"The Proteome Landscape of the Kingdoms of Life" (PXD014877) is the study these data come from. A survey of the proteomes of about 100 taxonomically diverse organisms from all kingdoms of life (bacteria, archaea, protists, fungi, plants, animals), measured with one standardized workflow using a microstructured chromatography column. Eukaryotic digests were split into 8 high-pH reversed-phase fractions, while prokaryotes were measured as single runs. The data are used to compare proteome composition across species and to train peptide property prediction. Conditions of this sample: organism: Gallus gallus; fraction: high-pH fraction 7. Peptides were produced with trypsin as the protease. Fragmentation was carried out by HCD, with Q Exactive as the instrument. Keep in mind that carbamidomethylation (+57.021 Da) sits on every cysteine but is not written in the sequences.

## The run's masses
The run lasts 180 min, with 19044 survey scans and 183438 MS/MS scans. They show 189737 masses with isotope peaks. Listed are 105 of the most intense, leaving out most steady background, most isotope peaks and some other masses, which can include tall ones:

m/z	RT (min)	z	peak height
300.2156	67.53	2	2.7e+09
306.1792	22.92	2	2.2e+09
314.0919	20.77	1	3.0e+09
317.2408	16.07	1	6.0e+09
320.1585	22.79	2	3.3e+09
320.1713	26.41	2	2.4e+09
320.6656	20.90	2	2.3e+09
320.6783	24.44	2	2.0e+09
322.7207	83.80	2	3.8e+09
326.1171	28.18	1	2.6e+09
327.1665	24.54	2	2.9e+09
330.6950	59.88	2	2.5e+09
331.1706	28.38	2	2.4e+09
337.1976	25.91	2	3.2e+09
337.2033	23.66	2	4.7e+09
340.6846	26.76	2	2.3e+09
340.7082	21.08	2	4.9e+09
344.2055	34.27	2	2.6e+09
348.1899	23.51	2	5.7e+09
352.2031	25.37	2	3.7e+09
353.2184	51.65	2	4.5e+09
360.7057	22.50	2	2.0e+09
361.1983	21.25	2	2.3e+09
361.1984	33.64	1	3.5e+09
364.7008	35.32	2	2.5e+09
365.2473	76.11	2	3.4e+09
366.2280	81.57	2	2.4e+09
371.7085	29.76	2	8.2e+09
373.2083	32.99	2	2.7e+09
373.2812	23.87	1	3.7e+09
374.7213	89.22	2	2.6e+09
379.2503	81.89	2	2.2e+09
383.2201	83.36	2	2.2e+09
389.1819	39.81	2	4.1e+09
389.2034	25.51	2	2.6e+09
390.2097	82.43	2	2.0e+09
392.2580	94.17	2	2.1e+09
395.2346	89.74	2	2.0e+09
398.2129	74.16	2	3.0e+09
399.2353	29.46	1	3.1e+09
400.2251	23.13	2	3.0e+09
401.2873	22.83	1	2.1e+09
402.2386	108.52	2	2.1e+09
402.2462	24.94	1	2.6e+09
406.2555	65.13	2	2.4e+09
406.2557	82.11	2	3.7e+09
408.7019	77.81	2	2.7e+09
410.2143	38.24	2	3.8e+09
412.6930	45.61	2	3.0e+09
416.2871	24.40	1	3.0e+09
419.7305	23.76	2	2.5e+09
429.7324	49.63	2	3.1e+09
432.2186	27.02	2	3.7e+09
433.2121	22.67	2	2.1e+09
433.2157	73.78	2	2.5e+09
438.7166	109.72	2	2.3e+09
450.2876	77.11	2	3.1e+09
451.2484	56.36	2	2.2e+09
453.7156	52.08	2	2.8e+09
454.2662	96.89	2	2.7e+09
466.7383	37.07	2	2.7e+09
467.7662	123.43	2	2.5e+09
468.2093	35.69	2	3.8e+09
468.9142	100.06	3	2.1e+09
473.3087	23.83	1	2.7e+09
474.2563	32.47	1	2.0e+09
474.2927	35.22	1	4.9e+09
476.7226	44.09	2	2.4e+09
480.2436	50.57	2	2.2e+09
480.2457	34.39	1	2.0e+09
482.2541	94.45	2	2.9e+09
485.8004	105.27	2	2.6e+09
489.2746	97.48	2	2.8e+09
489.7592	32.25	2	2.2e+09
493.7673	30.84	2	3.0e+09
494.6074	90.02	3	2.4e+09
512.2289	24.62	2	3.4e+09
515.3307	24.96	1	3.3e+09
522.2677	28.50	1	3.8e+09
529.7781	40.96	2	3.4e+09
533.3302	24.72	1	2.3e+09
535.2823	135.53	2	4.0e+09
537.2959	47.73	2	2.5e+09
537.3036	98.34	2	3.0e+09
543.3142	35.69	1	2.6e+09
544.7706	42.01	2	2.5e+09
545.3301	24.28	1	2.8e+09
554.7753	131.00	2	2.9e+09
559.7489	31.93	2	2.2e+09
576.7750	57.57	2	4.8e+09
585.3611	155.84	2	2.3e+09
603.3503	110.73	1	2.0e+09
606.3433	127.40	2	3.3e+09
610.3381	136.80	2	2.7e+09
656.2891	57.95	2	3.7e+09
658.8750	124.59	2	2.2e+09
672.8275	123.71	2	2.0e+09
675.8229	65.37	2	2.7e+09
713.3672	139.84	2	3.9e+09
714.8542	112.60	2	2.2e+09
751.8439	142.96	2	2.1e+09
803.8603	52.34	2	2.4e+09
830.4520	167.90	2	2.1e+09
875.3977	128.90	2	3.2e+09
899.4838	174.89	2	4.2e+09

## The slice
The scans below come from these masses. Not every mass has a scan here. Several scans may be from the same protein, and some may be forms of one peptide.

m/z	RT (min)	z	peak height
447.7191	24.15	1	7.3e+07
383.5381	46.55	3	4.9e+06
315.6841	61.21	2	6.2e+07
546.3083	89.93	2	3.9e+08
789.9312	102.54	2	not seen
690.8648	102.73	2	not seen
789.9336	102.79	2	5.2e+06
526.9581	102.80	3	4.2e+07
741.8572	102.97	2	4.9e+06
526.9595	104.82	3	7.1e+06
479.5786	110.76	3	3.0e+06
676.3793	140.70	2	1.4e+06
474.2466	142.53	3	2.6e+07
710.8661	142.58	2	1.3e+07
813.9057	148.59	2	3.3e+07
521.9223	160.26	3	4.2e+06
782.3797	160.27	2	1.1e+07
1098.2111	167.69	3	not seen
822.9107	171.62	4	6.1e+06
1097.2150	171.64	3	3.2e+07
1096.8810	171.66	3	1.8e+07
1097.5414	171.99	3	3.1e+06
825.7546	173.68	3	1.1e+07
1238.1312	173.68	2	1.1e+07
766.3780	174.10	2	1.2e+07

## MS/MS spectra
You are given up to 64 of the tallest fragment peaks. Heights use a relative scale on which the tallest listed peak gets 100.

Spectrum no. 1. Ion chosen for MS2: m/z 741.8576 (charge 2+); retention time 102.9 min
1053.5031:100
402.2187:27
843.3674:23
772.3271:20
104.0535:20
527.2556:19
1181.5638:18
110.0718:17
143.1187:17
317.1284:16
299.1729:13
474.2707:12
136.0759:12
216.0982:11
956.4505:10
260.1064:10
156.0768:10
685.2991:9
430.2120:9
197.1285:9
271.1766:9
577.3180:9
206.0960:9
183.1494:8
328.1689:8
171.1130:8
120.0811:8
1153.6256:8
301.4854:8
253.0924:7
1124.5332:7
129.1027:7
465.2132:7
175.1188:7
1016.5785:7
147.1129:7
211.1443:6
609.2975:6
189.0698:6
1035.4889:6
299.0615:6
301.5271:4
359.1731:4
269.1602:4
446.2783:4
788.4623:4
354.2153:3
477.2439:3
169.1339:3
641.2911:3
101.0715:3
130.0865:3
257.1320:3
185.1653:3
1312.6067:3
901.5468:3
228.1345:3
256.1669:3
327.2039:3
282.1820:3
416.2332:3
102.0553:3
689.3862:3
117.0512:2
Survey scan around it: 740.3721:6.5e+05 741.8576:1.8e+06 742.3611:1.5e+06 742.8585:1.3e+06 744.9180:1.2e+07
Possible peptides:
1) GIMGAPLASGYCASK [0.99]
Source protein: Dehydrogenase/reductase 7 (DHRS7, A0A8V0Z0D4)
Labelled peaks:
* 1053.50 = y10
* 402.22 = a5
* 843.37 = y8
* 772.33 = y7
* 104.05 = Imm-M
* 1181.56 = y12
* 143.12 = a2
* 136.08 = Imm-Y
* 216.10 = int. ASG
* 956.45 = y9
* 260.11 = int. MGA
* 685.30 = y6
* 430.21 = b5
* 183.15 = int. PL-CO
* 171.11 = b2
* 1124.53 = y11
* 129.10 = y1-H2O
* 465.21 = y4
* 147.11 = y1
* 211.14 = int. PL
* 189.07 = int. MG
* 1035.49 = y10-H2O
* 359.17 = b4
* 130.09 = y1-NH3
* 1312.61 = y13
* 282.18 = int. APL

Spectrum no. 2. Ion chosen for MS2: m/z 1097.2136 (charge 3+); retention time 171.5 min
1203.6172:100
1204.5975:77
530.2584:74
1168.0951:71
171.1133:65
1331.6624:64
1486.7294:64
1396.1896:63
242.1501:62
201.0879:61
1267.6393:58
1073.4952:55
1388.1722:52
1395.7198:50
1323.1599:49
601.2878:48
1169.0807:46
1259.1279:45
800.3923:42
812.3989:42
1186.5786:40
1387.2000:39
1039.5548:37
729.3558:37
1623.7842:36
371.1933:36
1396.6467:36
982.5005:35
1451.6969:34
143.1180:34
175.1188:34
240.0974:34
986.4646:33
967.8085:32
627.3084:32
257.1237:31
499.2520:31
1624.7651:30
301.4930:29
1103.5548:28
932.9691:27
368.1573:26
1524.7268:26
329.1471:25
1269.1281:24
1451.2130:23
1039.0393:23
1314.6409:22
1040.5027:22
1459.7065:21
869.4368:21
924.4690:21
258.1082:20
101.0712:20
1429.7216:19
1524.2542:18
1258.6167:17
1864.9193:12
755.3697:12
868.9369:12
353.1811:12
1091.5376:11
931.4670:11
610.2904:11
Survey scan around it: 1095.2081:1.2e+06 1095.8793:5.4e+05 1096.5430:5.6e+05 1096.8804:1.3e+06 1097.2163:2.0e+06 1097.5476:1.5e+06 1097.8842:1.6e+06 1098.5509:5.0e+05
Possible peptides:
1) GLAEQQQQAEELVQLHGGSVLSWAQAPEER at M+1 [0.99]
Source protein: D-lactate dehydrogenase (cytochrome) (LDHD, A0A8V1ABV3)
Labelled peaks:
* 1203.62 = y22 2+
* 530.26 = y4
* 1168.10 = y21 2+
* 171.11 = b2
* 1331.66 = y24 2+
* 1486.73 = y14
* 242.15 = b3
* 201.09 = int. AE
* 1267.64 = y23 2+
* 1073.50 = y9
* 1395.72 = y25 2+
* 1323.16 = y24-NH3 2+
* 601.29 = y5
* 1259.13 = y23-NH3 2+
* 800.39 = y7
* 812.40 = y15 2+
* 1186.58 = y10
* 1387.20 = y25-NH3 2+
* 729.36 = y6
* 1623.78 = y15
* 371.19 = b4
* 982.50 = y18 2+
* 143.12 = a2
* 175.12 = y1
* 240.10 = int. EQ-H2O
* 986.46 = y8
* 627.31 = b6
* 257.12 = y4-NH3 2+
* 499.25 = b5
* 1103.55 = y20 2+
* 932.97 = y17 2+
* 329.15 = int. AEQ
* 1451.21 = y26-NH3 2+
* 1039.04 = y19 2+
* 1459.71 = y26 2+
* 869.44 = y16 2+ 13C
* 924.47 = y17-NH3 2+
* 258.11 = int. EQ
* 101.07 = Imm-Q
* 1429.72 = y13
* 1524.25 = y27 2+
* 1258.62 = y23-H2O 2+
* 1864.92 = y17
* 755.37 = b7
* 868.94 = y16 2+
* 353.18 = b4-H2O
* 610.29 = b6-NH3

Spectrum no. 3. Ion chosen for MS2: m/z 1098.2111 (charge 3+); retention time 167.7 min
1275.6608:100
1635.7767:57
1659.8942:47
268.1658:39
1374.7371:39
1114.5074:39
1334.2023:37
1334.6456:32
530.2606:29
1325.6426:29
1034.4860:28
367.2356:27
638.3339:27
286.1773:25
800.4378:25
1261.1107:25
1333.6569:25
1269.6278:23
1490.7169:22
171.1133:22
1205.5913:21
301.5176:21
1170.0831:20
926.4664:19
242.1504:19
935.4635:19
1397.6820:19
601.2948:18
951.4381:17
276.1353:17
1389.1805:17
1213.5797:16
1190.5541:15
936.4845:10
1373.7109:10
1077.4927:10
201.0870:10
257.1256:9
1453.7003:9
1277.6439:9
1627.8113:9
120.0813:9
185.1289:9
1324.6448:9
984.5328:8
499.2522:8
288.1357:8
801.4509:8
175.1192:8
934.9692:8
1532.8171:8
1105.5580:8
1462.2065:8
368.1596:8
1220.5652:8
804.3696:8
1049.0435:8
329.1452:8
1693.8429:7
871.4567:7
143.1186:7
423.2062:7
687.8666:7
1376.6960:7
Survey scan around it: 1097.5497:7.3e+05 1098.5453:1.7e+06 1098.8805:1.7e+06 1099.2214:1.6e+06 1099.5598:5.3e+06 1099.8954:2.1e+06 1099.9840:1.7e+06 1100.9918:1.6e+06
Possible peptides:
1) GLAEQQQQAEELVQLHGGSVLSW[+3.9949]AQAPEER [0.85]
Source protein: D-lactate dehydrogenase (cytochrome) (LDHD, A0A8V1ABV3)
Labelled peaks:
* 530.26 = y4
* 1325.64 = b12
* 1261.11 = y23-NH3 2+
* 1333.66 = y24 2+
* 1269.63 = y23 2+
* 1490.72 = y14
* 171.11 = b2
* 1205.59 = y22 2+
* 1170.08 = y21 2+
* 926.47 = y17-NH3 2+
* 242.15 = b3
* 1397.68 = y25 2+
* 601.29 = y5
* 1389.18 = y25-NH3 2+
* 1077.49 = y9
* 1627.81 = y15
* 1324.64 = y24-H2O 2+
* 499.25 = b5
* 175.12 = y1
* 934.97 = y17 2+
* 1105.56 = y20 2+
* 329.15 = int. AEQ
* 143.12 = a2
* 1376.70 = y12

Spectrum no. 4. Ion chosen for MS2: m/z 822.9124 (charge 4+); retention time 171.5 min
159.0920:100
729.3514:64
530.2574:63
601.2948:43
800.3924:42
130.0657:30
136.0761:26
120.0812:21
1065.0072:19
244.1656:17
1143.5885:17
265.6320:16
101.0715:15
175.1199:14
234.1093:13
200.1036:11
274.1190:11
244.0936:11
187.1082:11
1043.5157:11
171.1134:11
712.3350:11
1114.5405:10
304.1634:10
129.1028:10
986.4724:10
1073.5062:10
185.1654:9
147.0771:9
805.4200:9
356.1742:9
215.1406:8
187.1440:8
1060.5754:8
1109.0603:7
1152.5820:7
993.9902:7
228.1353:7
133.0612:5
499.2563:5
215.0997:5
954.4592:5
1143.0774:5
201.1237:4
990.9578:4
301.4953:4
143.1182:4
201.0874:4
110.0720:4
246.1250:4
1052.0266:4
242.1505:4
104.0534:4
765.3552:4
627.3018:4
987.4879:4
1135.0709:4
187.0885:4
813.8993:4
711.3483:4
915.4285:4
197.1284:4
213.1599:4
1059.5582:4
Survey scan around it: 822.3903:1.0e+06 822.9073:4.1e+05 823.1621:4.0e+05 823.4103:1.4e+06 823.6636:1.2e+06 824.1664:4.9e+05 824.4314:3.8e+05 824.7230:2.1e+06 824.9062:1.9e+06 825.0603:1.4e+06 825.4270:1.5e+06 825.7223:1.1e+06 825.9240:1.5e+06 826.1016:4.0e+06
Relative to scan 3, the neutral mass is about 3.99 Da lighter. Shared peaks include that scan's b2, b3, b5, y1, y4 and y5. Moved by the same mass: scan 3's y9 to 1073.51.
Possible peptides:
1) GLAEQQQQAEELVQLHGGSVLSWAQAPEER [0.90]
Source protein: D-lactate dehydrogenase (cytochrome) (LDHD, A0A8V1ABV3)
Labelled peaks:
* 159.09 = Imm-W
* 729.35 = y6
* 530.26 = y4
* 601.29 = y5
* 800.39 = y7
* 1143.59 = b22-NH3 2+
* 265.63 = y4 2+
* 101.07 = Imm-Q
* 175.12 = y1
* 200.10 = int. QA
* 274.12 = int. SW
* 187.11 = int. SV
* 1043.52 = b20-NH3 2+
* 171.11 = b2
* 712.34 = y6-NH3
* 304.16 = y2
* 986.47 = y8
* 1073.51 = y9
* 185.17 = int. LV-CO
* 356.17 = y6-H2O 2+
* 993.99 = b19-NH3 2+
* 228.14 = int. VQ
* 499.26 = b5
* 954.46 = b9
* 1143.08 = b22-H2O 2+
* 201.12 = int. LS
* 143.12 = a2
* 201.09 = int. AE
* 110.07 = Imm-H
* 246.13 = int. SW-CO
* 1052.03 = b20 2+
* 242.15 = b3
* 627.30 = b6
* 711.35 = y6-H2O
* 213.16 = int. LV

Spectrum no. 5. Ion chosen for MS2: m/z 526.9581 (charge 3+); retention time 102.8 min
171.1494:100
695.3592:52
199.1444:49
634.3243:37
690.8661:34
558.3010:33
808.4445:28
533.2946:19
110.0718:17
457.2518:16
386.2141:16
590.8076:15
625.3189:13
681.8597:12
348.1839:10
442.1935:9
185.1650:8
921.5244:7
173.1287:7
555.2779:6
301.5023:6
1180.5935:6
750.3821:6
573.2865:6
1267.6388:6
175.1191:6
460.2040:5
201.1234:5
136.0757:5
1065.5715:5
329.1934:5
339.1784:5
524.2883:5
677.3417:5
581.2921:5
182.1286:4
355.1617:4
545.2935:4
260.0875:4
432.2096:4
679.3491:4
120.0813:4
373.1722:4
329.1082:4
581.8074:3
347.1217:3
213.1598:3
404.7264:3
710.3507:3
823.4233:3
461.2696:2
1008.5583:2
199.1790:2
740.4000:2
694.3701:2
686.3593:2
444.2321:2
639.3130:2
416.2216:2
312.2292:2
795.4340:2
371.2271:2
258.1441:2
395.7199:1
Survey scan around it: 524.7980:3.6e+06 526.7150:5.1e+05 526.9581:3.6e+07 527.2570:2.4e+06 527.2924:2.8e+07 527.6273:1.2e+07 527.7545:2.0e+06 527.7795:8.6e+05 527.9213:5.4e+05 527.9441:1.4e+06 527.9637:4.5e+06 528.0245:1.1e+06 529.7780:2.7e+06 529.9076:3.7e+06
Possible peptides:
1) VVLSDGSLLHTAGPGR [0.99]
Source protein: D-lactate dehydrogenase (cytochrome) (LDHD, A0A8V1ABV3)
Labelled peaks:
* 171.15 = a2
* 695.36 = y7
* 199.14 = b2
* 634.32 = y13 2+
* 690.87 = y14 2+
* 558.30 = y6
* 808.44 = y8
* 533.29 = y11 2+
* 110.07 = Imm-H
* 457.25 = y5
* 386.21 = y4
* 590.81 = y12 2+
* 625.32 = y13-H2O 2+
* 681.86 = y14-H2O 2+
* 348.18 = y7 2+
* 185.17 = int. VL-CO
* 921.52 = y9
* 173.13 = int. LS-CO
* 1267.64 = y13
* 175.12 = y1
* 201.12 = int. LS
* 1065.57 = y11
* 329.19 = y3
* 339.18 = y7-H2O 2+
* 524.29 = y11-H2O 2+
* 677.34 = y7-H2O
* 260.09 = int. SDG
* 373.17 = int. LSDG
* 581.81 = y12-H2O 2+
* 347.12 = int. SDGS
* 213.16 = int. VL
* 404.73 = y8 2+
* 461.27 = y9 2+
* 1008.56 = y10
* 740.40 = y15 2+
* 312.23 = b3
* 371.23 = int. GSLL
* 258.14 = int. GSL
* 395.72 = y8-H2O 2+

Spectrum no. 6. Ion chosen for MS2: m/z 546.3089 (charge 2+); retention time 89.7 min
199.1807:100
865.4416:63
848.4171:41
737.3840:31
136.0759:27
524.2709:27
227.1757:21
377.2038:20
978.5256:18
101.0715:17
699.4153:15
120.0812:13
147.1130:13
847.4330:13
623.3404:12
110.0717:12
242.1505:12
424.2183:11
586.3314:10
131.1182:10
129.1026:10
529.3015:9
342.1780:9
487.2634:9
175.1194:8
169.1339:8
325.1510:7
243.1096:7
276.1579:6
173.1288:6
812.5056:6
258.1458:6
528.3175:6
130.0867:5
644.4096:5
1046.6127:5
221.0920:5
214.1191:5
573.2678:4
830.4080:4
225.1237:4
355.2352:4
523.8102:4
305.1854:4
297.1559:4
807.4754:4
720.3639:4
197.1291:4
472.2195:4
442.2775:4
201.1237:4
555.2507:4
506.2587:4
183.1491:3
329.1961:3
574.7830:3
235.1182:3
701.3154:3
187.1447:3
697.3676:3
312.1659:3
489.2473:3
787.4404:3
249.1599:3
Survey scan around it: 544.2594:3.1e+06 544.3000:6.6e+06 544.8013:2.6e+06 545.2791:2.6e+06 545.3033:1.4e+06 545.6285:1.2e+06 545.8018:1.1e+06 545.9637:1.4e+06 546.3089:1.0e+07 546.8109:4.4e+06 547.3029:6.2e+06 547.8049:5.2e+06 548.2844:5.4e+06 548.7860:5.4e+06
Possible peptides:
1) IIQNVFTEK [0.99]
Source protein: Dehydrogenase/reductase 7 (DHRS7, A0A8V0Z0D4)
Labelled peaks:
* 199.18 = a2
* 865.44 = y7
* 848.42 = y7-NH3
* 737.38 = y6
* 524.27 = y4
* 227.18 = b2
* 377.20 = y3
* 978.53 = y8
* 101.07 = Imm-Q
* 120.08 = Imm-F
* 147.11 = y1
* 847.43 = y7-H2O
* 623.34 = y5
* 424.22 = y7-H2O 2+
* 129.10 = y1-H2O
* 342.18 = int. QNV
* 243.11 = int. QN
* 276.16 = y2
* 258.15 = y2-H2O
* 130.09 = y1-NH3
* 214.12 = int. NV
* 355.24 = b3
* 720.36 = y6-NH3
* 506.26 = y4-H2O
* 489.25 = int. QNVF
Apparently also in the isolation window: LQM[+15.9949]EAPHIIVGTPGR (3+), giving y1 175.12, b2 242.15, y3 329.20, y5 487.26, y6 586.33, y7 699.42, y8 812.51, y10 1046.61

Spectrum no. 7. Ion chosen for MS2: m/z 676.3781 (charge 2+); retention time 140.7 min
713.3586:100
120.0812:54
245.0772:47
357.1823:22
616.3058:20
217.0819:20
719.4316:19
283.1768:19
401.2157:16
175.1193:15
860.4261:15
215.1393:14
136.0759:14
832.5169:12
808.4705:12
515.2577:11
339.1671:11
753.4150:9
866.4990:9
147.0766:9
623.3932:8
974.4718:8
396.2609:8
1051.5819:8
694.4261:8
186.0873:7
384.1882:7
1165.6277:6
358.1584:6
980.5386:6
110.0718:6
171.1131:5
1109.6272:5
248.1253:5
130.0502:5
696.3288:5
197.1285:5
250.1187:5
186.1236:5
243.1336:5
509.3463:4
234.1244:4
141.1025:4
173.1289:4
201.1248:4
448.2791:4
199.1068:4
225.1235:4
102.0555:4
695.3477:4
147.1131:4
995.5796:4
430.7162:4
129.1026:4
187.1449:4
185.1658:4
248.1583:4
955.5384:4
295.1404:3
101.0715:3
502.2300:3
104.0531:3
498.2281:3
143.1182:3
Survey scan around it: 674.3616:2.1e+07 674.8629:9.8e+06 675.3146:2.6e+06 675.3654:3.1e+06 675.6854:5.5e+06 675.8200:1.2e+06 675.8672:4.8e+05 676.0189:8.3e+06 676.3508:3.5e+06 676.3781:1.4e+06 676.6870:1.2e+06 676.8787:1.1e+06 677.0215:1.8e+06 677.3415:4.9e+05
Possible peptides:
1) ELNYLGTISLTK [0.99]
Source protein: Dehydrogenase/reductase 7 (DHRS7, A0A8V0Z0D4)
Labelled peaks:
* 357.18 = b3
* 616.31 = b5-NH3
* 719.43 = y7
* 215.14 = a2
* 136.08 = Imm-Y
* 832.52 = y8
* 339.17 = b3-H2O
* 974.47 = b9-NH3
* 1109.63 = y10
* 243.13 = b2
* 448.28 = y4
* 225.12 = b2-H2O
* 102.06 = a1
* 147.11 = y1
* 995.58 = y9
* 129.10 = y1-H2O
* 248.16 = y2
* 502.23 = b4-H2O

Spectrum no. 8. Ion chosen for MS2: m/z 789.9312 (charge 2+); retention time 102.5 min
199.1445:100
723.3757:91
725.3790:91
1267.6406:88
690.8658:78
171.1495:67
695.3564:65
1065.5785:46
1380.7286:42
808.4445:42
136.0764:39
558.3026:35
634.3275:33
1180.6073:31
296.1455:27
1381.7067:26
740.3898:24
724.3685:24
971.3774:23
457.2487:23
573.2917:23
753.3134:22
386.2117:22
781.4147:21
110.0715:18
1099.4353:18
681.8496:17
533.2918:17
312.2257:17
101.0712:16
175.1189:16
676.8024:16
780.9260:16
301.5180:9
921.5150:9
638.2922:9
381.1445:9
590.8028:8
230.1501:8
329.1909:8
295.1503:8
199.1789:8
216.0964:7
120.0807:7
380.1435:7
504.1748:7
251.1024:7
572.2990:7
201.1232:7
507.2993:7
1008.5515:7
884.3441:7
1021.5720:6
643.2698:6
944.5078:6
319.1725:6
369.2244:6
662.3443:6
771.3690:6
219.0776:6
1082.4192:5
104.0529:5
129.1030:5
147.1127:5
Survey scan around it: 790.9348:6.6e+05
The same neutral mass as scan 5, in a different charge state and at about the same time. The peaks in common include scan 5's y10, y11, y11 2+, y12 2+, y13, y13 2+, y14 2+ and y15 2+.
Possible peptides:
1) VVLSDGSLLHTAGPGR [0.99]
Source protein: D-lactate dehydrogenase (cytochrome) (LDHD, A0A8V1ABV3)
Labelled peaks:
* 199.14 = b2
* 1267.64 = y13
* 690.87 = y14 2+
* 171.15 = a2
* 695.36 = y7
* 1065.58 = y11
* 1380.73 = y14
* 808.44 = y8
* 558.30 = y6
* 634.33 = y13 2+
* 1180.61 = y12
* 740.39 = y15 2+
* 457.25 = y5
* 386.21 = y4
* 781.41 = precursor-NH3 2+
* 110.07 = Imm-H
* 681.85 = y14-H2O 2+
* 533.29 = y11 2+
* 312.23 = b3
* 175.12 = y1
* 780.93 = precursor-H2O 2+
* 921.52 = y9
* 590.80 = y12 2+
* 329.19 = y3
* 201.12 = int. LS
* 1008.55 = y10
* 1021.57 = b10

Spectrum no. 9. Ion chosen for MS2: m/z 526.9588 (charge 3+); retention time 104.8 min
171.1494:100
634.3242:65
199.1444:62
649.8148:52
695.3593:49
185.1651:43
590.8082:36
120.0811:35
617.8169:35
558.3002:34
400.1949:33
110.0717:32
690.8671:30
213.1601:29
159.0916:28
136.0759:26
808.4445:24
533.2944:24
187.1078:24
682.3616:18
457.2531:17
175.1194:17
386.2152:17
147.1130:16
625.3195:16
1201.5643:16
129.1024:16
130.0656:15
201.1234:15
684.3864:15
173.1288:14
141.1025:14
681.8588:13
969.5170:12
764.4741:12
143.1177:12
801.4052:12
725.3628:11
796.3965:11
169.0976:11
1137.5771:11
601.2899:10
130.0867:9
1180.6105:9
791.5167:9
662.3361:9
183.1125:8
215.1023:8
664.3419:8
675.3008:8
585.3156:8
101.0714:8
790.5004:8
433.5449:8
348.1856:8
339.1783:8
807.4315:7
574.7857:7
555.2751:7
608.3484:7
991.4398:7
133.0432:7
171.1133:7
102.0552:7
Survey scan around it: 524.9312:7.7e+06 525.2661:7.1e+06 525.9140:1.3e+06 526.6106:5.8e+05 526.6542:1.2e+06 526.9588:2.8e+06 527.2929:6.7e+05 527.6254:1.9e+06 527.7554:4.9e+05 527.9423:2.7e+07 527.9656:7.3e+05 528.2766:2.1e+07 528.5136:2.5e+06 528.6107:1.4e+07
The same precursor as scan 5, but 2 min later. The peaks in common include that scan's y6, y7, y7 2+, y8, y11 2+, y12 2+, y13 2+ and y14 2+.
Possible peptides:
1) VVLSDGSLLHTAGPGR [0.99]
Source protein: D-lactate dehydrogenase (cytochrome) (LDHD, A0A8V1ABV3)
Labelled peaks:
* 171.15 = a2
* 634.32 = y13 2+
* 199.14 = b2
* 695.36 = y7
* 185.17 = int. VL-CO
* 590.81 = y12 2+
* 558.30 = y6
* 110.07 = Imm-H
* 690.87 = y14 2+
* 213.16 = int. VL
* 808.44 = y8
* 533.29 = y11 2+
* 682.36 = y14-H2O 2+ 13C
* 457.25 = y5
* 175.12 = y1
* 386.22 = y4
* 625.32 = y13-H2O 2+
* 201.12 = int. LS
* 173.13 = int. LS-CO
* 681.86 = y14-H2O 2+
* 1180.61 = y12
* 183.11 = int. LS-H2O
* 348.19 = y7 2+
* 339.18 = y7-H2O 2+

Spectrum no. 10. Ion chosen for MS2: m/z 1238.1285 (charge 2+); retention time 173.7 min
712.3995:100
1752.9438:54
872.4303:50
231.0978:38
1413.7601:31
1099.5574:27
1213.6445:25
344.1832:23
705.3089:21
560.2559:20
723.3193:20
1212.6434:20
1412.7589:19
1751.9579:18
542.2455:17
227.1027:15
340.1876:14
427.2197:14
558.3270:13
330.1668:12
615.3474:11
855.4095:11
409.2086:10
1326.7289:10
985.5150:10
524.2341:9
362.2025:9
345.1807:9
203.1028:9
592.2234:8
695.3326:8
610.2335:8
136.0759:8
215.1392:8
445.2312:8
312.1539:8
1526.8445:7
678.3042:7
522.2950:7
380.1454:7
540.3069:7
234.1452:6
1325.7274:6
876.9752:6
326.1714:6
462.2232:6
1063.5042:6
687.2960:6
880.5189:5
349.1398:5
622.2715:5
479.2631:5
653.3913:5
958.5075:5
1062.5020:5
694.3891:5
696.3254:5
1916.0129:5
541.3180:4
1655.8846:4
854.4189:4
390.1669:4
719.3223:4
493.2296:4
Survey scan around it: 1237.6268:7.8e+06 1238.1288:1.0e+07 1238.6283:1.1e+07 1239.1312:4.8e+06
Possible peptides:
1) TELTDYPEISIINICPGPVQSK at M+1 [0.99]
Source protein: Dehydrogenase/reductase 7 (DHRS7, A0A8V0Z0D4)
Labelled peaks:
* 712.40 = y7
* 872.43 = y8
* 231.10 = b2
* 1413.76 = y13 13C
* 1099.56 = y10
* 1213.64 = y11 13C
* 344.18 = b3
* 705.31 = b6-H2O
* 560.26 = b5
* 723.32 = b6
* 1212.64 = y11
* 1412.76 = y13
* 542.25 = b5-H2O
* 227.10 = int. PE
* 340.19 = int. PEI
* 427.22 = b4-H2O
* 558.33 = y5
* 330.17 = int. LTD
* 615.35 = y6
* 855.41 = y8-NH3
* 1326.73 = y12 13C
* 985.52 = y9
* 362.20 = y3
* 345.18 = y3-NH3
* 203.10 = a2
* 136.08 = Imm-Y
* 215.14 = int. LT
* 445.23 = b4
* 312.15 = int. LTD-H2O
* 380.15 = int. TDY
* 540.31 = int. PEISI
* 234.15 = y2
* 1325.73 = y12
* 326.17 = b3-H2O
* 1063.50 = b9 13C
* 479.26 = int. PGPVQ
* 653.39 = int. PEISII
* 1062.50 = b9
* 694.39 = y7-H2O
* 854.42 = y8-H2O
* 390.17 = int. YPE
* 493.23 = int. LTDY

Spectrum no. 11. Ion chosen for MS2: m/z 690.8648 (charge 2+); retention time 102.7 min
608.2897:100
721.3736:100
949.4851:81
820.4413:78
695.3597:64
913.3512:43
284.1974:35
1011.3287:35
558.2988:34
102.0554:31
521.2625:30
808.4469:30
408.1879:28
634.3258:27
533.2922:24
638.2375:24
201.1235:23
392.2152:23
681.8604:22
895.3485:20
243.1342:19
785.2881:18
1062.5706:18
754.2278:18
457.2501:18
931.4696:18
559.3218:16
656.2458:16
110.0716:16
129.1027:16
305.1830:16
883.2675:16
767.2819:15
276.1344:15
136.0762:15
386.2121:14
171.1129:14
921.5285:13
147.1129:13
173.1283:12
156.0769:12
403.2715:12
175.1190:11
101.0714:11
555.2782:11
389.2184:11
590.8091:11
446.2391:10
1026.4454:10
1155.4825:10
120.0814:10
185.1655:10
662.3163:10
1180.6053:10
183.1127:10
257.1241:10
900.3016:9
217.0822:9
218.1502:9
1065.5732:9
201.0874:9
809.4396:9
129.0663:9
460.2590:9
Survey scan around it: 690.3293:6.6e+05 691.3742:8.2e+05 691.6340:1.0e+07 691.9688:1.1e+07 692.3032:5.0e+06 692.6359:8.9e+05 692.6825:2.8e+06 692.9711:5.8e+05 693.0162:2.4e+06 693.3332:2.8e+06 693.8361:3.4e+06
Against scan 8, the neutral mass is about 198.13 Da lighter. The peaks in common include that scan's y7, y8, y9, y11, y11 2+, y12, y12 2+ and y13 2+.
Possible peptides:
1) LSDGSLLHTAGPGR [0.99]
Source protein: D-lactate dehydrogenase (cytochrome) (LDHD, A0A8V1ABV3)
Labelled peaks:
* 695.36 = y7
* 558.30 = y6
* 808.45 = y8
* 634.33 = y13 2+
* 533.29 = y11 2+
* 201.12 = b2
* 681.86 = precursor-H2O 2+
* 457.25 = y5
* 110.07 = Imm-H
* 386.21 = y4
* 921.53 = y9
* 173.13 = a2
* 175.12 = y1
* 555.28 = b6-H2O
* 590.81 = y12 2+
* 1180.61 = y12
* 183.11 = b2-H2O
* 1065.57 = y11

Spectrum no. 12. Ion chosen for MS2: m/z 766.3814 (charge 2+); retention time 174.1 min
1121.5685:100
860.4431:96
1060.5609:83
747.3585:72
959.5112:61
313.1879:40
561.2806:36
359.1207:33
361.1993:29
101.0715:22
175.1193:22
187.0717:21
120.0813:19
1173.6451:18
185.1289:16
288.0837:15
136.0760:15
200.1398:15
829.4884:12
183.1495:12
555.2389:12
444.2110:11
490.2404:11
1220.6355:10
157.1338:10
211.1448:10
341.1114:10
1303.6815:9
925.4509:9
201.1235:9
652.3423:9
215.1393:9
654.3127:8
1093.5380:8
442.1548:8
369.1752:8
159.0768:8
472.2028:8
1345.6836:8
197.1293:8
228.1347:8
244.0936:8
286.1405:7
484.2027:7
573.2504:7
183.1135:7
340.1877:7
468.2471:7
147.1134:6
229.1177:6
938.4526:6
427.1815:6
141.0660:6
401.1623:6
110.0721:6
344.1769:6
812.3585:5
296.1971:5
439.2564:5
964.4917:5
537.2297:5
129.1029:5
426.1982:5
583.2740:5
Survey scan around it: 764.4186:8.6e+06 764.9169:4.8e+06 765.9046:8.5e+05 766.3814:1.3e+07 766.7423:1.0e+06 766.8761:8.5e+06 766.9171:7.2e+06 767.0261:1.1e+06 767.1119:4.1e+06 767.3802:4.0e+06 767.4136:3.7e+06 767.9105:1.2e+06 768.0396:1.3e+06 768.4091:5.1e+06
Possible peptides:
1) ADGDLTVLWAEWR [0.99]
Source protein: Dehydrogenase/reductase 7 (DHRS7, A0A8V0Z0D4)
Labelled peaks:
* 860.44 = y6
* 1060.56 = y8
* 747.36 = y5
* 959.51 = y7
* 561.28 = y4
* 359.12 = b4
* 361.20 = y2
* 175.12 = y1
* 187.07 = b2
* 1173.65 = y9
* 288.08 = int. DGD
* 555.24 = b6-H2O
* 444.21 = a5
* 490.24 = y3
* 341.11 = b4-H2O
* 201.12 = int. TV
* 215.14 = int. LT
* 654.31 = b7-H2O
* 159.08 = a2
* 472.20 = b5
* 1345.68 = y11
* 197.13 = int. LT-H2O
* 244.09 = b3
* 286.14 = int. GDL
* 573.25 = b6
* 183.11 = int. TV-H2O
* 229.12 = int. DL

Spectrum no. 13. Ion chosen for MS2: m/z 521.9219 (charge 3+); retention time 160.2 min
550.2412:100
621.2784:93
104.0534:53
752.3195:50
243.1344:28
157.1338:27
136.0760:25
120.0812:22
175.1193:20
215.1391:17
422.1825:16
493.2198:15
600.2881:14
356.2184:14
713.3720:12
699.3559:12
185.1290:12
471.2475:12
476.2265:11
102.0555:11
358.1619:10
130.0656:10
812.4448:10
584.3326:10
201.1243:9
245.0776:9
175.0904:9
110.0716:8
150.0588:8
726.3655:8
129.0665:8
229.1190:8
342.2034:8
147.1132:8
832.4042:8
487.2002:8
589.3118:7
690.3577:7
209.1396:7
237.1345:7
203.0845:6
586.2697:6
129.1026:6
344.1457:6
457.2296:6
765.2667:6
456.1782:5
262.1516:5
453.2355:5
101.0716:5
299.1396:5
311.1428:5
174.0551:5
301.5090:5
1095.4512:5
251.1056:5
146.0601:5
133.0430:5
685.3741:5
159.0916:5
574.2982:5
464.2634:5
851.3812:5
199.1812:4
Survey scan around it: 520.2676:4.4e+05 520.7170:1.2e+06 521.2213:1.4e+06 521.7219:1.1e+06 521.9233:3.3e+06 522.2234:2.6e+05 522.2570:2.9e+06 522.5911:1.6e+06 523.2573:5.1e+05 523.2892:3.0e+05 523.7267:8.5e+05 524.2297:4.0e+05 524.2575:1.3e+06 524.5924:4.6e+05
Possible peptides:
1) IELLDEVMAGACSR [0.99]
Source protein: D-lactate dehydrogenase (cytochrome) (LDHD, A0A8V1ABV3)
Labelled peaks:
* 550.24 = y5
* 621.28 = y6
* 104.05 = Imm-M
* 752.32 = y7
* 243.13 = b2
* 175.12 = y1
* 215.14 = a2
* 422.18 = y3
* 493.22 = y4
* 356.22 = b3
* 713.37 = b6
* 471.25 = int. ELLD
* 102.06 = Imm-E
* 358.16 = int. LDE
* 812.44 = b7
* 584.33 = b5
* 201.12 = int. LD-CO
* 245.08 = int. DE
* 129.07 = int. AG
* 229.12 = int. LD
* 342.20 = int. LLD
* 203.08 = y3-NH3 2+
* 344.15 = int. DEV
* 457.23 = int. LDEV
* 262.15 = y2
* 101.07 = int. AG-CO
* 311.14 = y6 2+
* 1095.45 = y10
* 133.04 = Imm-C(cam)
* 685.37 = a6
* 851.38 = y8

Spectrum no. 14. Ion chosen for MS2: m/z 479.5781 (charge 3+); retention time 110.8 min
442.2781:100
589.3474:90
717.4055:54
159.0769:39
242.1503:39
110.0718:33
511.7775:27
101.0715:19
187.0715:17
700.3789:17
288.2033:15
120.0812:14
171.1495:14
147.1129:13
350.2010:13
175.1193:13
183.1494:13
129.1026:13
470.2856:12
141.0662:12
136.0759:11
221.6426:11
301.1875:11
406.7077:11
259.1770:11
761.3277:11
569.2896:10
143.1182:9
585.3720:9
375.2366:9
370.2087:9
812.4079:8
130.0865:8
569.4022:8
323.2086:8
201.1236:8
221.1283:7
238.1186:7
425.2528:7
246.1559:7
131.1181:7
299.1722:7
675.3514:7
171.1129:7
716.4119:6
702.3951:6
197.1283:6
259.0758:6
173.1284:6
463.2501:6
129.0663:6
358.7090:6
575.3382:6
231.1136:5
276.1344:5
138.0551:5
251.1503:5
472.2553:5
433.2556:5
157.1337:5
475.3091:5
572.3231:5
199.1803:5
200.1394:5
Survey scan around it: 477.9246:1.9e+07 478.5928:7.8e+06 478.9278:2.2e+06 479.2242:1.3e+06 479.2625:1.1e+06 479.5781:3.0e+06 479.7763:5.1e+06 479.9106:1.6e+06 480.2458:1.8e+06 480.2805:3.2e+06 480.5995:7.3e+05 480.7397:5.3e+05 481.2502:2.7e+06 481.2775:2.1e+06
Possible peptides:
1) DALDPLHLM[+15.9949]NPGK [0.99]
Source protein: D-lactate dehydrogenase (cytochrome) (LDHD, A0A8V1ABV3)
Labelled peaks:
* 159.08 = a2
* 110.07 = Imm-H
* 511.78 = y9 2+
* 187.07 = b2
* 147.11 = y1
* 129.10 = y1-H2O
* 301.19 = y3
* 406.71 = y7 2+
* 569.29 = y10 2+
* 812.41 = y7
* 130.09 = y1-NH3
* 675.35 = y6
* 463.25 = y8 2+

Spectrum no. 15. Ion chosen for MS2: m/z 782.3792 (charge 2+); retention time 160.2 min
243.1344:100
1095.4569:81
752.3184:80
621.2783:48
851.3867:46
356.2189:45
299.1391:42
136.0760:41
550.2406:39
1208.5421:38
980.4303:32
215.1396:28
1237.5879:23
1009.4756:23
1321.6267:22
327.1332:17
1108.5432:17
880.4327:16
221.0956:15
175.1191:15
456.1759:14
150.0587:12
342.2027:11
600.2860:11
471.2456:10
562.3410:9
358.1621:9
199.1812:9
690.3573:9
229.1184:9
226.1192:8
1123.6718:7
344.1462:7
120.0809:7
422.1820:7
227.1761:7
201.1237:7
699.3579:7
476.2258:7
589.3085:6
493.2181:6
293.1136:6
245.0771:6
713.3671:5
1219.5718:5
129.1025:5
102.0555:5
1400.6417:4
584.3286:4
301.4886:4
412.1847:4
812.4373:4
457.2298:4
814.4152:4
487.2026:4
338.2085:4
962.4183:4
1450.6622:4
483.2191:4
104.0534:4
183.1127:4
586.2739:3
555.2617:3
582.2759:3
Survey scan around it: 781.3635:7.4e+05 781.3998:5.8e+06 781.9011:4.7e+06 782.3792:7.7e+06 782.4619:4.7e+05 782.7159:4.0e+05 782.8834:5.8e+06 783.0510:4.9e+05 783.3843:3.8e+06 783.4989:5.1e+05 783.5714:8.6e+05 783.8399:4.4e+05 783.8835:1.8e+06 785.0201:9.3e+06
Same neutral mass as scan 13, in a different charge state and at about the same time. The peaks in common include scan 13's y1, y3, y4, y5, y6, y7, y8 and y10.
Possible peptides:
1) IELLDEVMAGACSR [0.99]
Source protein: D-lactate dehydrogenase (cytochrome) (LDHD, A0A8V1ABV3)
Labelled peaks:
* 243.13 = b2
* 1095.46 = y10
* 752.32 = y7
* 621.28 = y6
* 851.39 = y8
* 356.22 = b3
* 550.24 = y5
* 1208.54 = y11
* 980.43 = y9
* 215.14 = a2
* 1321.63 = y12
* 175.12 = y1
* 342.20 = int. LLD
* 471.25 = int. ELLD
* 358.16 = int. LDE
* 199.18 = int. LL-CO
* 229.12 = int. LD
* 344.15 = int. DEV
* 422.18 = y3
* 227.18 = int. LL
* 201.12 = int. LD-CO
* 493.22 = y4
* 245.08 = int. DE
* 713.37 = b6
* 102.06 = Imm-E
* 584.33 = b5
* 812.44 = b7
* 457.23 = int. LDEV
* 338.21 = b3-H2O
* 962.42 = y9-H2O
* 1450.66 = y13
* 104.05 = Imm-M

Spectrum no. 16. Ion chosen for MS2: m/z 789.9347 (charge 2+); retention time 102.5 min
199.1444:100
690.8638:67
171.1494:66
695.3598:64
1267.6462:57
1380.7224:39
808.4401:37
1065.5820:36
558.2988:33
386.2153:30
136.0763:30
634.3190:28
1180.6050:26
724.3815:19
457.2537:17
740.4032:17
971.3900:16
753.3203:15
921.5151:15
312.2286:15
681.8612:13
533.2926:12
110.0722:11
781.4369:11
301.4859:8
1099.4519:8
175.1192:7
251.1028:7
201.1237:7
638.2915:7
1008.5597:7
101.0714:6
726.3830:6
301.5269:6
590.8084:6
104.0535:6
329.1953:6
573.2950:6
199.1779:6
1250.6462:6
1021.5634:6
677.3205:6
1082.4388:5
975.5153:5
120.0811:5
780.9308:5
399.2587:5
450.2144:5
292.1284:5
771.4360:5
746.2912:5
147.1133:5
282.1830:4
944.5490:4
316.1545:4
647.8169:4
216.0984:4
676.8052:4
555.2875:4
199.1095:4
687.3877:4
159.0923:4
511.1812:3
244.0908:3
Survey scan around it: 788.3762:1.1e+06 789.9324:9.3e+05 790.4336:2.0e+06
Same neutral mass as scan 9, at another charge, but 2 min earlier. Shared peaks include that scan's y6, y7, y8, y11 2+, y12, y12 2+, y13 2+ and y14 2+.
Possible peptides:
1) VVLSDGSLLHTAGPGR [0.99]
Source protein: D-lactate dehydrogenase (cytochrome) (LDHD, A0A8V1ABV3)
Labelled peaks:
* 199.14 = b2
* 690.86 = y14 2+
* 171.15 = a2
* 695.36 = y7
* 1267.65 = y13
* 1380.72 = y14
* 808.44 = y8
* 1065.58 = y11
* 558.30 = y6
* 386.22 = y4
* 634.32 = y13 2+
* 1180.61 = y12
* 457.25 = y5
* 740.40 = y15 2+
* 921.52 = y9
* 312.23 = b3
* 681.86 = y14-H2O 2+
* 533.29 = y11 2+
* 110.07 = Imm-H
* 175.12 = y1
* 201.12 = int. LS
* 1008.56 = y10
* 590.81 = y12 2+
* 329.20 = y3
* 1021.56 = b10
* 780.93 = precursor-H2O 2+
* 399.26 = b4
* 771.44 = b8

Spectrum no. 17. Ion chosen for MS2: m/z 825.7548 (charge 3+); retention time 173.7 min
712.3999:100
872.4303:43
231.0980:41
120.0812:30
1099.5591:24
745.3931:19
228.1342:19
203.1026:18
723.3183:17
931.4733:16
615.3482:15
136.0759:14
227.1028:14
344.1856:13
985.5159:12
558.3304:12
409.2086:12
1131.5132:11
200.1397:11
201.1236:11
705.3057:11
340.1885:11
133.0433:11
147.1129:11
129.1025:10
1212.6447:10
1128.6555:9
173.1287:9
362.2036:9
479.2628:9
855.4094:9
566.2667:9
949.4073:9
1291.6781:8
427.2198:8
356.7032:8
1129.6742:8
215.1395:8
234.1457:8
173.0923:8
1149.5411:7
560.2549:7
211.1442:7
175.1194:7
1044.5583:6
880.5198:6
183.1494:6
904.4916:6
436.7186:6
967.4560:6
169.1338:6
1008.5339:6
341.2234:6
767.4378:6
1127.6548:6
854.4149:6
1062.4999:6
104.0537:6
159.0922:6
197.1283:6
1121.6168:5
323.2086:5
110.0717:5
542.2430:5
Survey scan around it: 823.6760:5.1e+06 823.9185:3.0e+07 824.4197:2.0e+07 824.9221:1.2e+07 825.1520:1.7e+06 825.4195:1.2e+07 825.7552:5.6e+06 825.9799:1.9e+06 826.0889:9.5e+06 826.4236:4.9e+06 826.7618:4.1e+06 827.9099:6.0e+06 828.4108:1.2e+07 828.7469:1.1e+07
Possible peptides:
1) TELTDYPEISIINICPGPVQSK at M+1 [0.99]
Source protein: Dehydrogenase/reductase 7 (DHRS7, A0A8V0Z0D4)
Labelled peaks:
* 712.40 = y7
* 872.43 = y8
* 231.10 = b2
* 1099.56 = y10
* 228.13 = int. IN
* 203.10 = a2
* 723.32 = b6
* 615.35 = y6
* 136.08 = Imm-Y
* 227.10 = int. PE
* 344.19 = b3
* 985.52 = y9
* 558.33 = y5
* 1131.51 = b10-H2O
* 200.14 = int. IN-CO
* 201.12 = int. IS
* 705.31 = b6-H2O
* 340.19 = int. PEI
* 133.04 = Imm-C(cam)
* 147.11 = y1
* 129.10 = y1-H2O
* 1212.64 = y11
* 173.13 = int. IS-CO
* 362.20 = y3
* 479.26 = int. PGPVQ
* 855.41 = y8-NH3
* 949.41 = b8
* 427.22 = b4-H2O
* 356.70 = y7 2+
* 215.14 = int. LT
* 234.15 = y2
* 173.09 = y3-NH3 2+
* 1149.54 = b10
* 560.25 = b5
* 436.72 = y8 2+
* 169.13 = int. PV-CO
* 854.41 = y8-H2O
* 1062.50 = b9
* 197.13 = int. PV
* 542.24 = b5-H2O

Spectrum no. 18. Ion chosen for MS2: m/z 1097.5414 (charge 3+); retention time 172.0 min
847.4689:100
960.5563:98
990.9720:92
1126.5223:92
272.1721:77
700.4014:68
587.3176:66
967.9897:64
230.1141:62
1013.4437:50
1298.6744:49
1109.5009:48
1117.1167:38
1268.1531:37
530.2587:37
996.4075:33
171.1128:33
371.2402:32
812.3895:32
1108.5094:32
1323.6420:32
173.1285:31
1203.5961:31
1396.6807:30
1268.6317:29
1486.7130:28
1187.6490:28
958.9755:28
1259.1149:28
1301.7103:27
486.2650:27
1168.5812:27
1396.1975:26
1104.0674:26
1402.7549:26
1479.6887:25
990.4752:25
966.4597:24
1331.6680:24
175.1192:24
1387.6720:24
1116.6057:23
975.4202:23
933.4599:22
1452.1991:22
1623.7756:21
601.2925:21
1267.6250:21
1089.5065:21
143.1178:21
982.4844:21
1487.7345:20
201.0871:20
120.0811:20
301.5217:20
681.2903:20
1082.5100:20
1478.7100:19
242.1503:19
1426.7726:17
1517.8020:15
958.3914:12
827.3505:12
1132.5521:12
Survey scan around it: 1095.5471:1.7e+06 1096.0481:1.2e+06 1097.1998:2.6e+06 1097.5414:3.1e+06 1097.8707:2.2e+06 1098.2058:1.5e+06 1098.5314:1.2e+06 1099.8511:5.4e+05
Possible peptides:
1) GLAEQQ[+0.9840]QQAEELVQLHGGSVLSWAQAPEER at M+1 [0.35]
2) GLAEQQQQAEELVQLHGGSVLSWAQAPEER at M+2 [0.20]
3) GLAEQ[+0.9840]QQQAEELVQLHGGSVLSWAQAPEER at M+1 [0.15]
4) GLAEQQQQAEELVQ[+0.9840]LHGGSVLSWAQAPEER at M+1 [0.05]
Deamidation and a 13C precursor both add about 1 Da.
Source protein: D-lactate dehydrogenase (cytochrome) (LDHD, A0A8V1ABV3), if the peptide is right
Labelled peaks, assuming the first:
* 530.26 = y4
* 171.11 = b2
* 812.39 = y15 2+
* 1203.60 = y22 2+
* 1268.63 = y11-NH3
* 1486.71 = y14
* 1259.11 = y23-NH3 2+
* 1168.58 = y10-H2O
* 1396.20 = y25 2+
* 1331.67 = y24 2+
* 175.12 = y1
* 1387.67 = y25-NH3 2+
* 1623.78 = y15
* 601.29 = y5
* 1267.63 = y23 2+
* 143.12 = a2
* 982.48 = y18 2+
* 242.15 = b3

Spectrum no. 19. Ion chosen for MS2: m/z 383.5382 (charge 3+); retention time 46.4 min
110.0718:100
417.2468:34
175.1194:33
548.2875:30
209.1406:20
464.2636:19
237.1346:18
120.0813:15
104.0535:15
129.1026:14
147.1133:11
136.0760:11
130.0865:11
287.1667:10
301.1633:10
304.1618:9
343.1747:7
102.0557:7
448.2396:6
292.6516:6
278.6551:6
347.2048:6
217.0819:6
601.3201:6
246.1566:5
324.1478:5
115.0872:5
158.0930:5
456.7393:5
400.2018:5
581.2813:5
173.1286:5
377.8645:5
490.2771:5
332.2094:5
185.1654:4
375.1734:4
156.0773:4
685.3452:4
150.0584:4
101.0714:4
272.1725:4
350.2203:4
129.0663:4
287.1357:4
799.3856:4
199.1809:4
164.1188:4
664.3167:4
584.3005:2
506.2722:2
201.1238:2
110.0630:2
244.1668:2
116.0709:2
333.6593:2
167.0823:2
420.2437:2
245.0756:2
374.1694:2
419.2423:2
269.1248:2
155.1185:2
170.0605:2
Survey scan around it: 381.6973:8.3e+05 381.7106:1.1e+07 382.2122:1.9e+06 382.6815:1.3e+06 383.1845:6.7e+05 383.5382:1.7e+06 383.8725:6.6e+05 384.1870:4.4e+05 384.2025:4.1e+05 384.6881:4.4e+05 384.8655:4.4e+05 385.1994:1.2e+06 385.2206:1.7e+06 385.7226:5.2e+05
Possible peptides:
1) HVLNHMIER [0.99]
Source protein: Dehydrogenase/reductase 7 (DHRS7, A0A8V0Z0D4)
Labelled peaks:
* 110.07 = Imm-H
* 417.25 = y3
* 175.12 = y1
* 548.29 = y4
* 209.14 = a2
* 464.26 = b4
* 237.13 = b2
* 104.05 = Imm-M
* 301.16 = b5 2+
* 304.16 = y2
* 343.17 = y5 2+
* 102.06 = Imm-E
* 292.65 = b5-NH3 2+
* 601.32 = b5
* 158.09 = y1-NH3
* 456.74 = y7 2+
* 400.20 = y6 2+
* 377.86 = precursor-NH3 3+
* 332.21 = b3-H2O
* 685.35 = y5
* 350.22 = b3
* 287.14 = y2-NH3
* 799.39 = y6
* 584.30 = b5-NH3
* 506.27 = y8 2+

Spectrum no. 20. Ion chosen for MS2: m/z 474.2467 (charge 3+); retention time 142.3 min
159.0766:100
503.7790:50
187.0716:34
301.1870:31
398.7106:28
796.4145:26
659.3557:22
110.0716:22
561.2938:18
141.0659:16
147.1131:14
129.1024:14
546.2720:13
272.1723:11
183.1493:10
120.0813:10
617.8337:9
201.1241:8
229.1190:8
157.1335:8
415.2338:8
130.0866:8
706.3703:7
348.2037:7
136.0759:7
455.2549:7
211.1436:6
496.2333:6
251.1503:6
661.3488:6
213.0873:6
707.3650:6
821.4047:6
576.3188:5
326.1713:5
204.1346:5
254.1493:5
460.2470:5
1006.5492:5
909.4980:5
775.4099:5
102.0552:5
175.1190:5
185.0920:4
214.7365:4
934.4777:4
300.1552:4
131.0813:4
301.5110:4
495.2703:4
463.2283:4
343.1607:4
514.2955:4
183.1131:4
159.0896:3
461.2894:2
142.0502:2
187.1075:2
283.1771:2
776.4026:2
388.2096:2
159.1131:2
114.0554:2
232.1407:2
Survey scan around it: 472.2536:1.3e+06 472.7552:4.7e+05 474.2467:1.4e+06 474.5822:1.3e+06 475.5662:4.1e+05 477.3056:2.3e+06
Compared with scan 14, this peptide measures about 15.99 Da lighter. Shared peaks include that scan's b2, y1 and y3. Shifted by that mass, divided by the ion's charge: scan 14's y6 to 659.36, y7 to 796.41, y7 2+ to 398.71, y8 2+ to 455.25, y9 2+ to 503.78.
Possible peptides:
1) DALDPLHLMNPGK [0.99]
Source protein: D-lactate dehydrogenase (cytochrome) (LDHD, A0A8V1ABV3)
Labelled peaks:
* 159.08 = a2
* 503.78 = y9 2+
* 187.07 = b2
* 301.19 = y3
* 398.71 = y7 2+
* 796.41 = y7
* 659.36 = y6
* 110.07 = Imm-H
* 561.29 = y10 2+
* 147.11 = y1
* 129.10 = y1-H2O
* 546.27 = y5
* 183.15 = int. PL-CO
* 617.83 = y11 2+
* 201.12 = int. LD-CO
* 229.12 = int. LD
* 415.23 = y4
* 130.09 = y1-NH3
* 706.37 = int. PLHLMN
* 348.20 = int. PLH
* 455.25 = y8 2+
* 211.14 = int. PL
* 496.23 = int. HLMN
* 251.15 = int. LH
* 213.09 = int. DP
* 326.17 = int. LDP
* 204.13 = y2
* 1006.55 = y9
* 909.50 = y8
* 185.09 = int. DP-CO
* 300.16 = b3
* 495.27 = y9-NH3 2+
* 463.23 = int. DPLH
* 461.29 = int. PLHL
* 187.11 = y2-NH3
* 283.18 = y3-H2O

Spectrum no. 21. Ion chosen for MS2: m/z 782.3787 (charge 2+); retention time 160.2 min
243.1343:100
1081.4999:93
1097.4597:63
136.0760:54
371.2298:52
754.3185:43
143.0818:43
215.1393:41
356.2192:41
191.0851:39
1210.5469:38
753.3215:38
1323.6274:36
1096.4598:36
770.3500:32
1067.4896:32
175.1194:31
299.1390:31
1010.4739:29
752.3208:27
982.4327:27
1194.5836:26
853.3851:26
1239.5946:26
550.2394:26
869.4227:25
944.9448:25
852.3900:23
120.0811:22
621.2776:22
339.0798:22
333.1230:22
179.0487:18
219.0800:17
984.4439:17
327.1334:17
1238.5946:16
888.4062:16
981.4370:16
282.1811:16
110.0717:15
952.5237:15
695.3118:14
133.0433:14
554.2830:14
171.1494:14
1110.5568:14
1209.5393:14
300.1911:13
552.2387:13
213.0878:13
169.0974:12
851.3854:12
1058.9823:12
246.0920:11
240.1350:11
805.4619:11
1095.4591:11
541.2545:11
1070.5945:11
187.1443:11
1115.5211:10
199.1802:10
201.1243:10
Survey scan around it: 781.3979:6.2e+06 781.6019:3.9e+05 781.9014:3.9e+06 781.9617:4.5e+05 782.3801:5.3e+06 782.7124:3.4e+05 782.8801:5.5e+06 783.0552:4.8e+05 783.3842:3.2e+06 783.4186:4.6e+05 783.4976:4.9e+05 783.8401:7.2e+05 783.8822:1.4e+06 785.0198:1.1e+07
Same precursor as scan 15 and at about the same time. The peaks in common include that scan's b2, b3, y1, y5, y6, y7, y8 and y10.
Possible peptides:
1) IELLDEVMAGACSR [0.99]
Source protein: D-lactate dehydrogenase (cytochrome) (LDHD, A0A8V1ABV3)
Labelled peaks:
* 243.13 = b2
* 215.14 = a2
* 356.22 = b3
* 175.12 = y1
* 752.32 = y7
* 550.24 = y5
* 621.28 = y6
* 133.04 = Imm-C(cam)
* 851.39 = y8
* 1095.46 = y10

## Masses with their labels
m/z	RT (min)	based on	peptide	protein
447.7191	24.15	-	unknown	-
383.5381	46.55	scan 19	HVLNHMIER	DHRS7
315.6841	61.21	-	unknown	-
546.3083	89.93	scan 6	IIQNVFTEK	DHRS7
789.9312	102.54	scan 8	VVLSDGSLLHTAGPGR	LDHD
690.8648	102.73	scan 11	LSDGSLLHTAGPGR	LDHD
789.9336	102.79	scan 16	VVLSDGSLLHTAGPGR	LDHD
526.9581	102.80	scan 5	VVLSDGSLLHTAGPGR	LDHD
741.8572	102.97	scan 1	GIMGAPLASGYCASK	DHRS7
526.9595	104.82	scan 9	VVLSDGSLLHTAGPGR	LDHD
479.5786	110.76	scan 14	DALDPLHLM[+15.9949]NPGK	LDHD
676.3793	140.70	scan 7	ELNYLGTISLTK	DHRS7
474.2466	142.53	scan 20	DALDPLHLMNPGK	LDHD
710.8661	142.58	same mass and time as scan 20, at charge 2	DALDPLHLMNPGK	LDHD
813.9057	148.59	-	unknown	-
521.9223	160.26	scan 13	IELLDEVMAGACSR	LDHD
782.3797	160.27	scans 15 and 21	IELLDEVMAGACSR	LDHD
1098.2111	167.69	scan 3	GLAEQQQQAEELVQLHGGSVLSW[+3.9949]AQAPEER	LDHD
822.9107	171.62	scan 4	GLAEQQQQAEELVQLHGGSVLSWAQAPEER	LDHD
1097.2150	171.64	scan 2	GLAEQQQQAEELVQLHGGSVLSWAQAPEER at M+1	LDHD
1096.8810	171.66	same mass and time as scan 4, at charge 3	GLAEQQQQAEELVQLHGGSVLSWAQAPEER	LDHD
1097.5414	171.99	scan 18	GLAEQQ[+0.9840]QQAEELVQLHGGSVLSWAQAPEER at M+1 (only a guess)	LDHD, if the peptide is right
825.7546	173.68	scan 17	TELTDYPEISIINICPGPVQSK at M+1	DHRS7
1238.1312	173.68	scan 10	TELTDYPEISIINICPGPVQSK at M+1	DHRS7
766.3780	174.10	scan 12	ADGDLTVLWAEWR	DHRS7

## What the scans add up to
- Scans 1, 6, 7, 10, 12, 17 and 19: 6 peptides of Dehydrogenase/reductase 7 (DHRS7, A0A8V0Z0D4). These scans cover residues 29-41, 161-181, 194-208 and 220-250 of its 387 residues.
- Scans 2, 3, 4, 5, 8, 9, 11, 13, 14, 15, 16, 20 and 21: 5 peptides of D-lactate dehydrogenase (cytochrome) (LDHD, A0A8V1ABV3). These scans cover residues 203-218, 287-300, 322-351 and 481-493 of its 495 residues. Scan 18 may belong here too.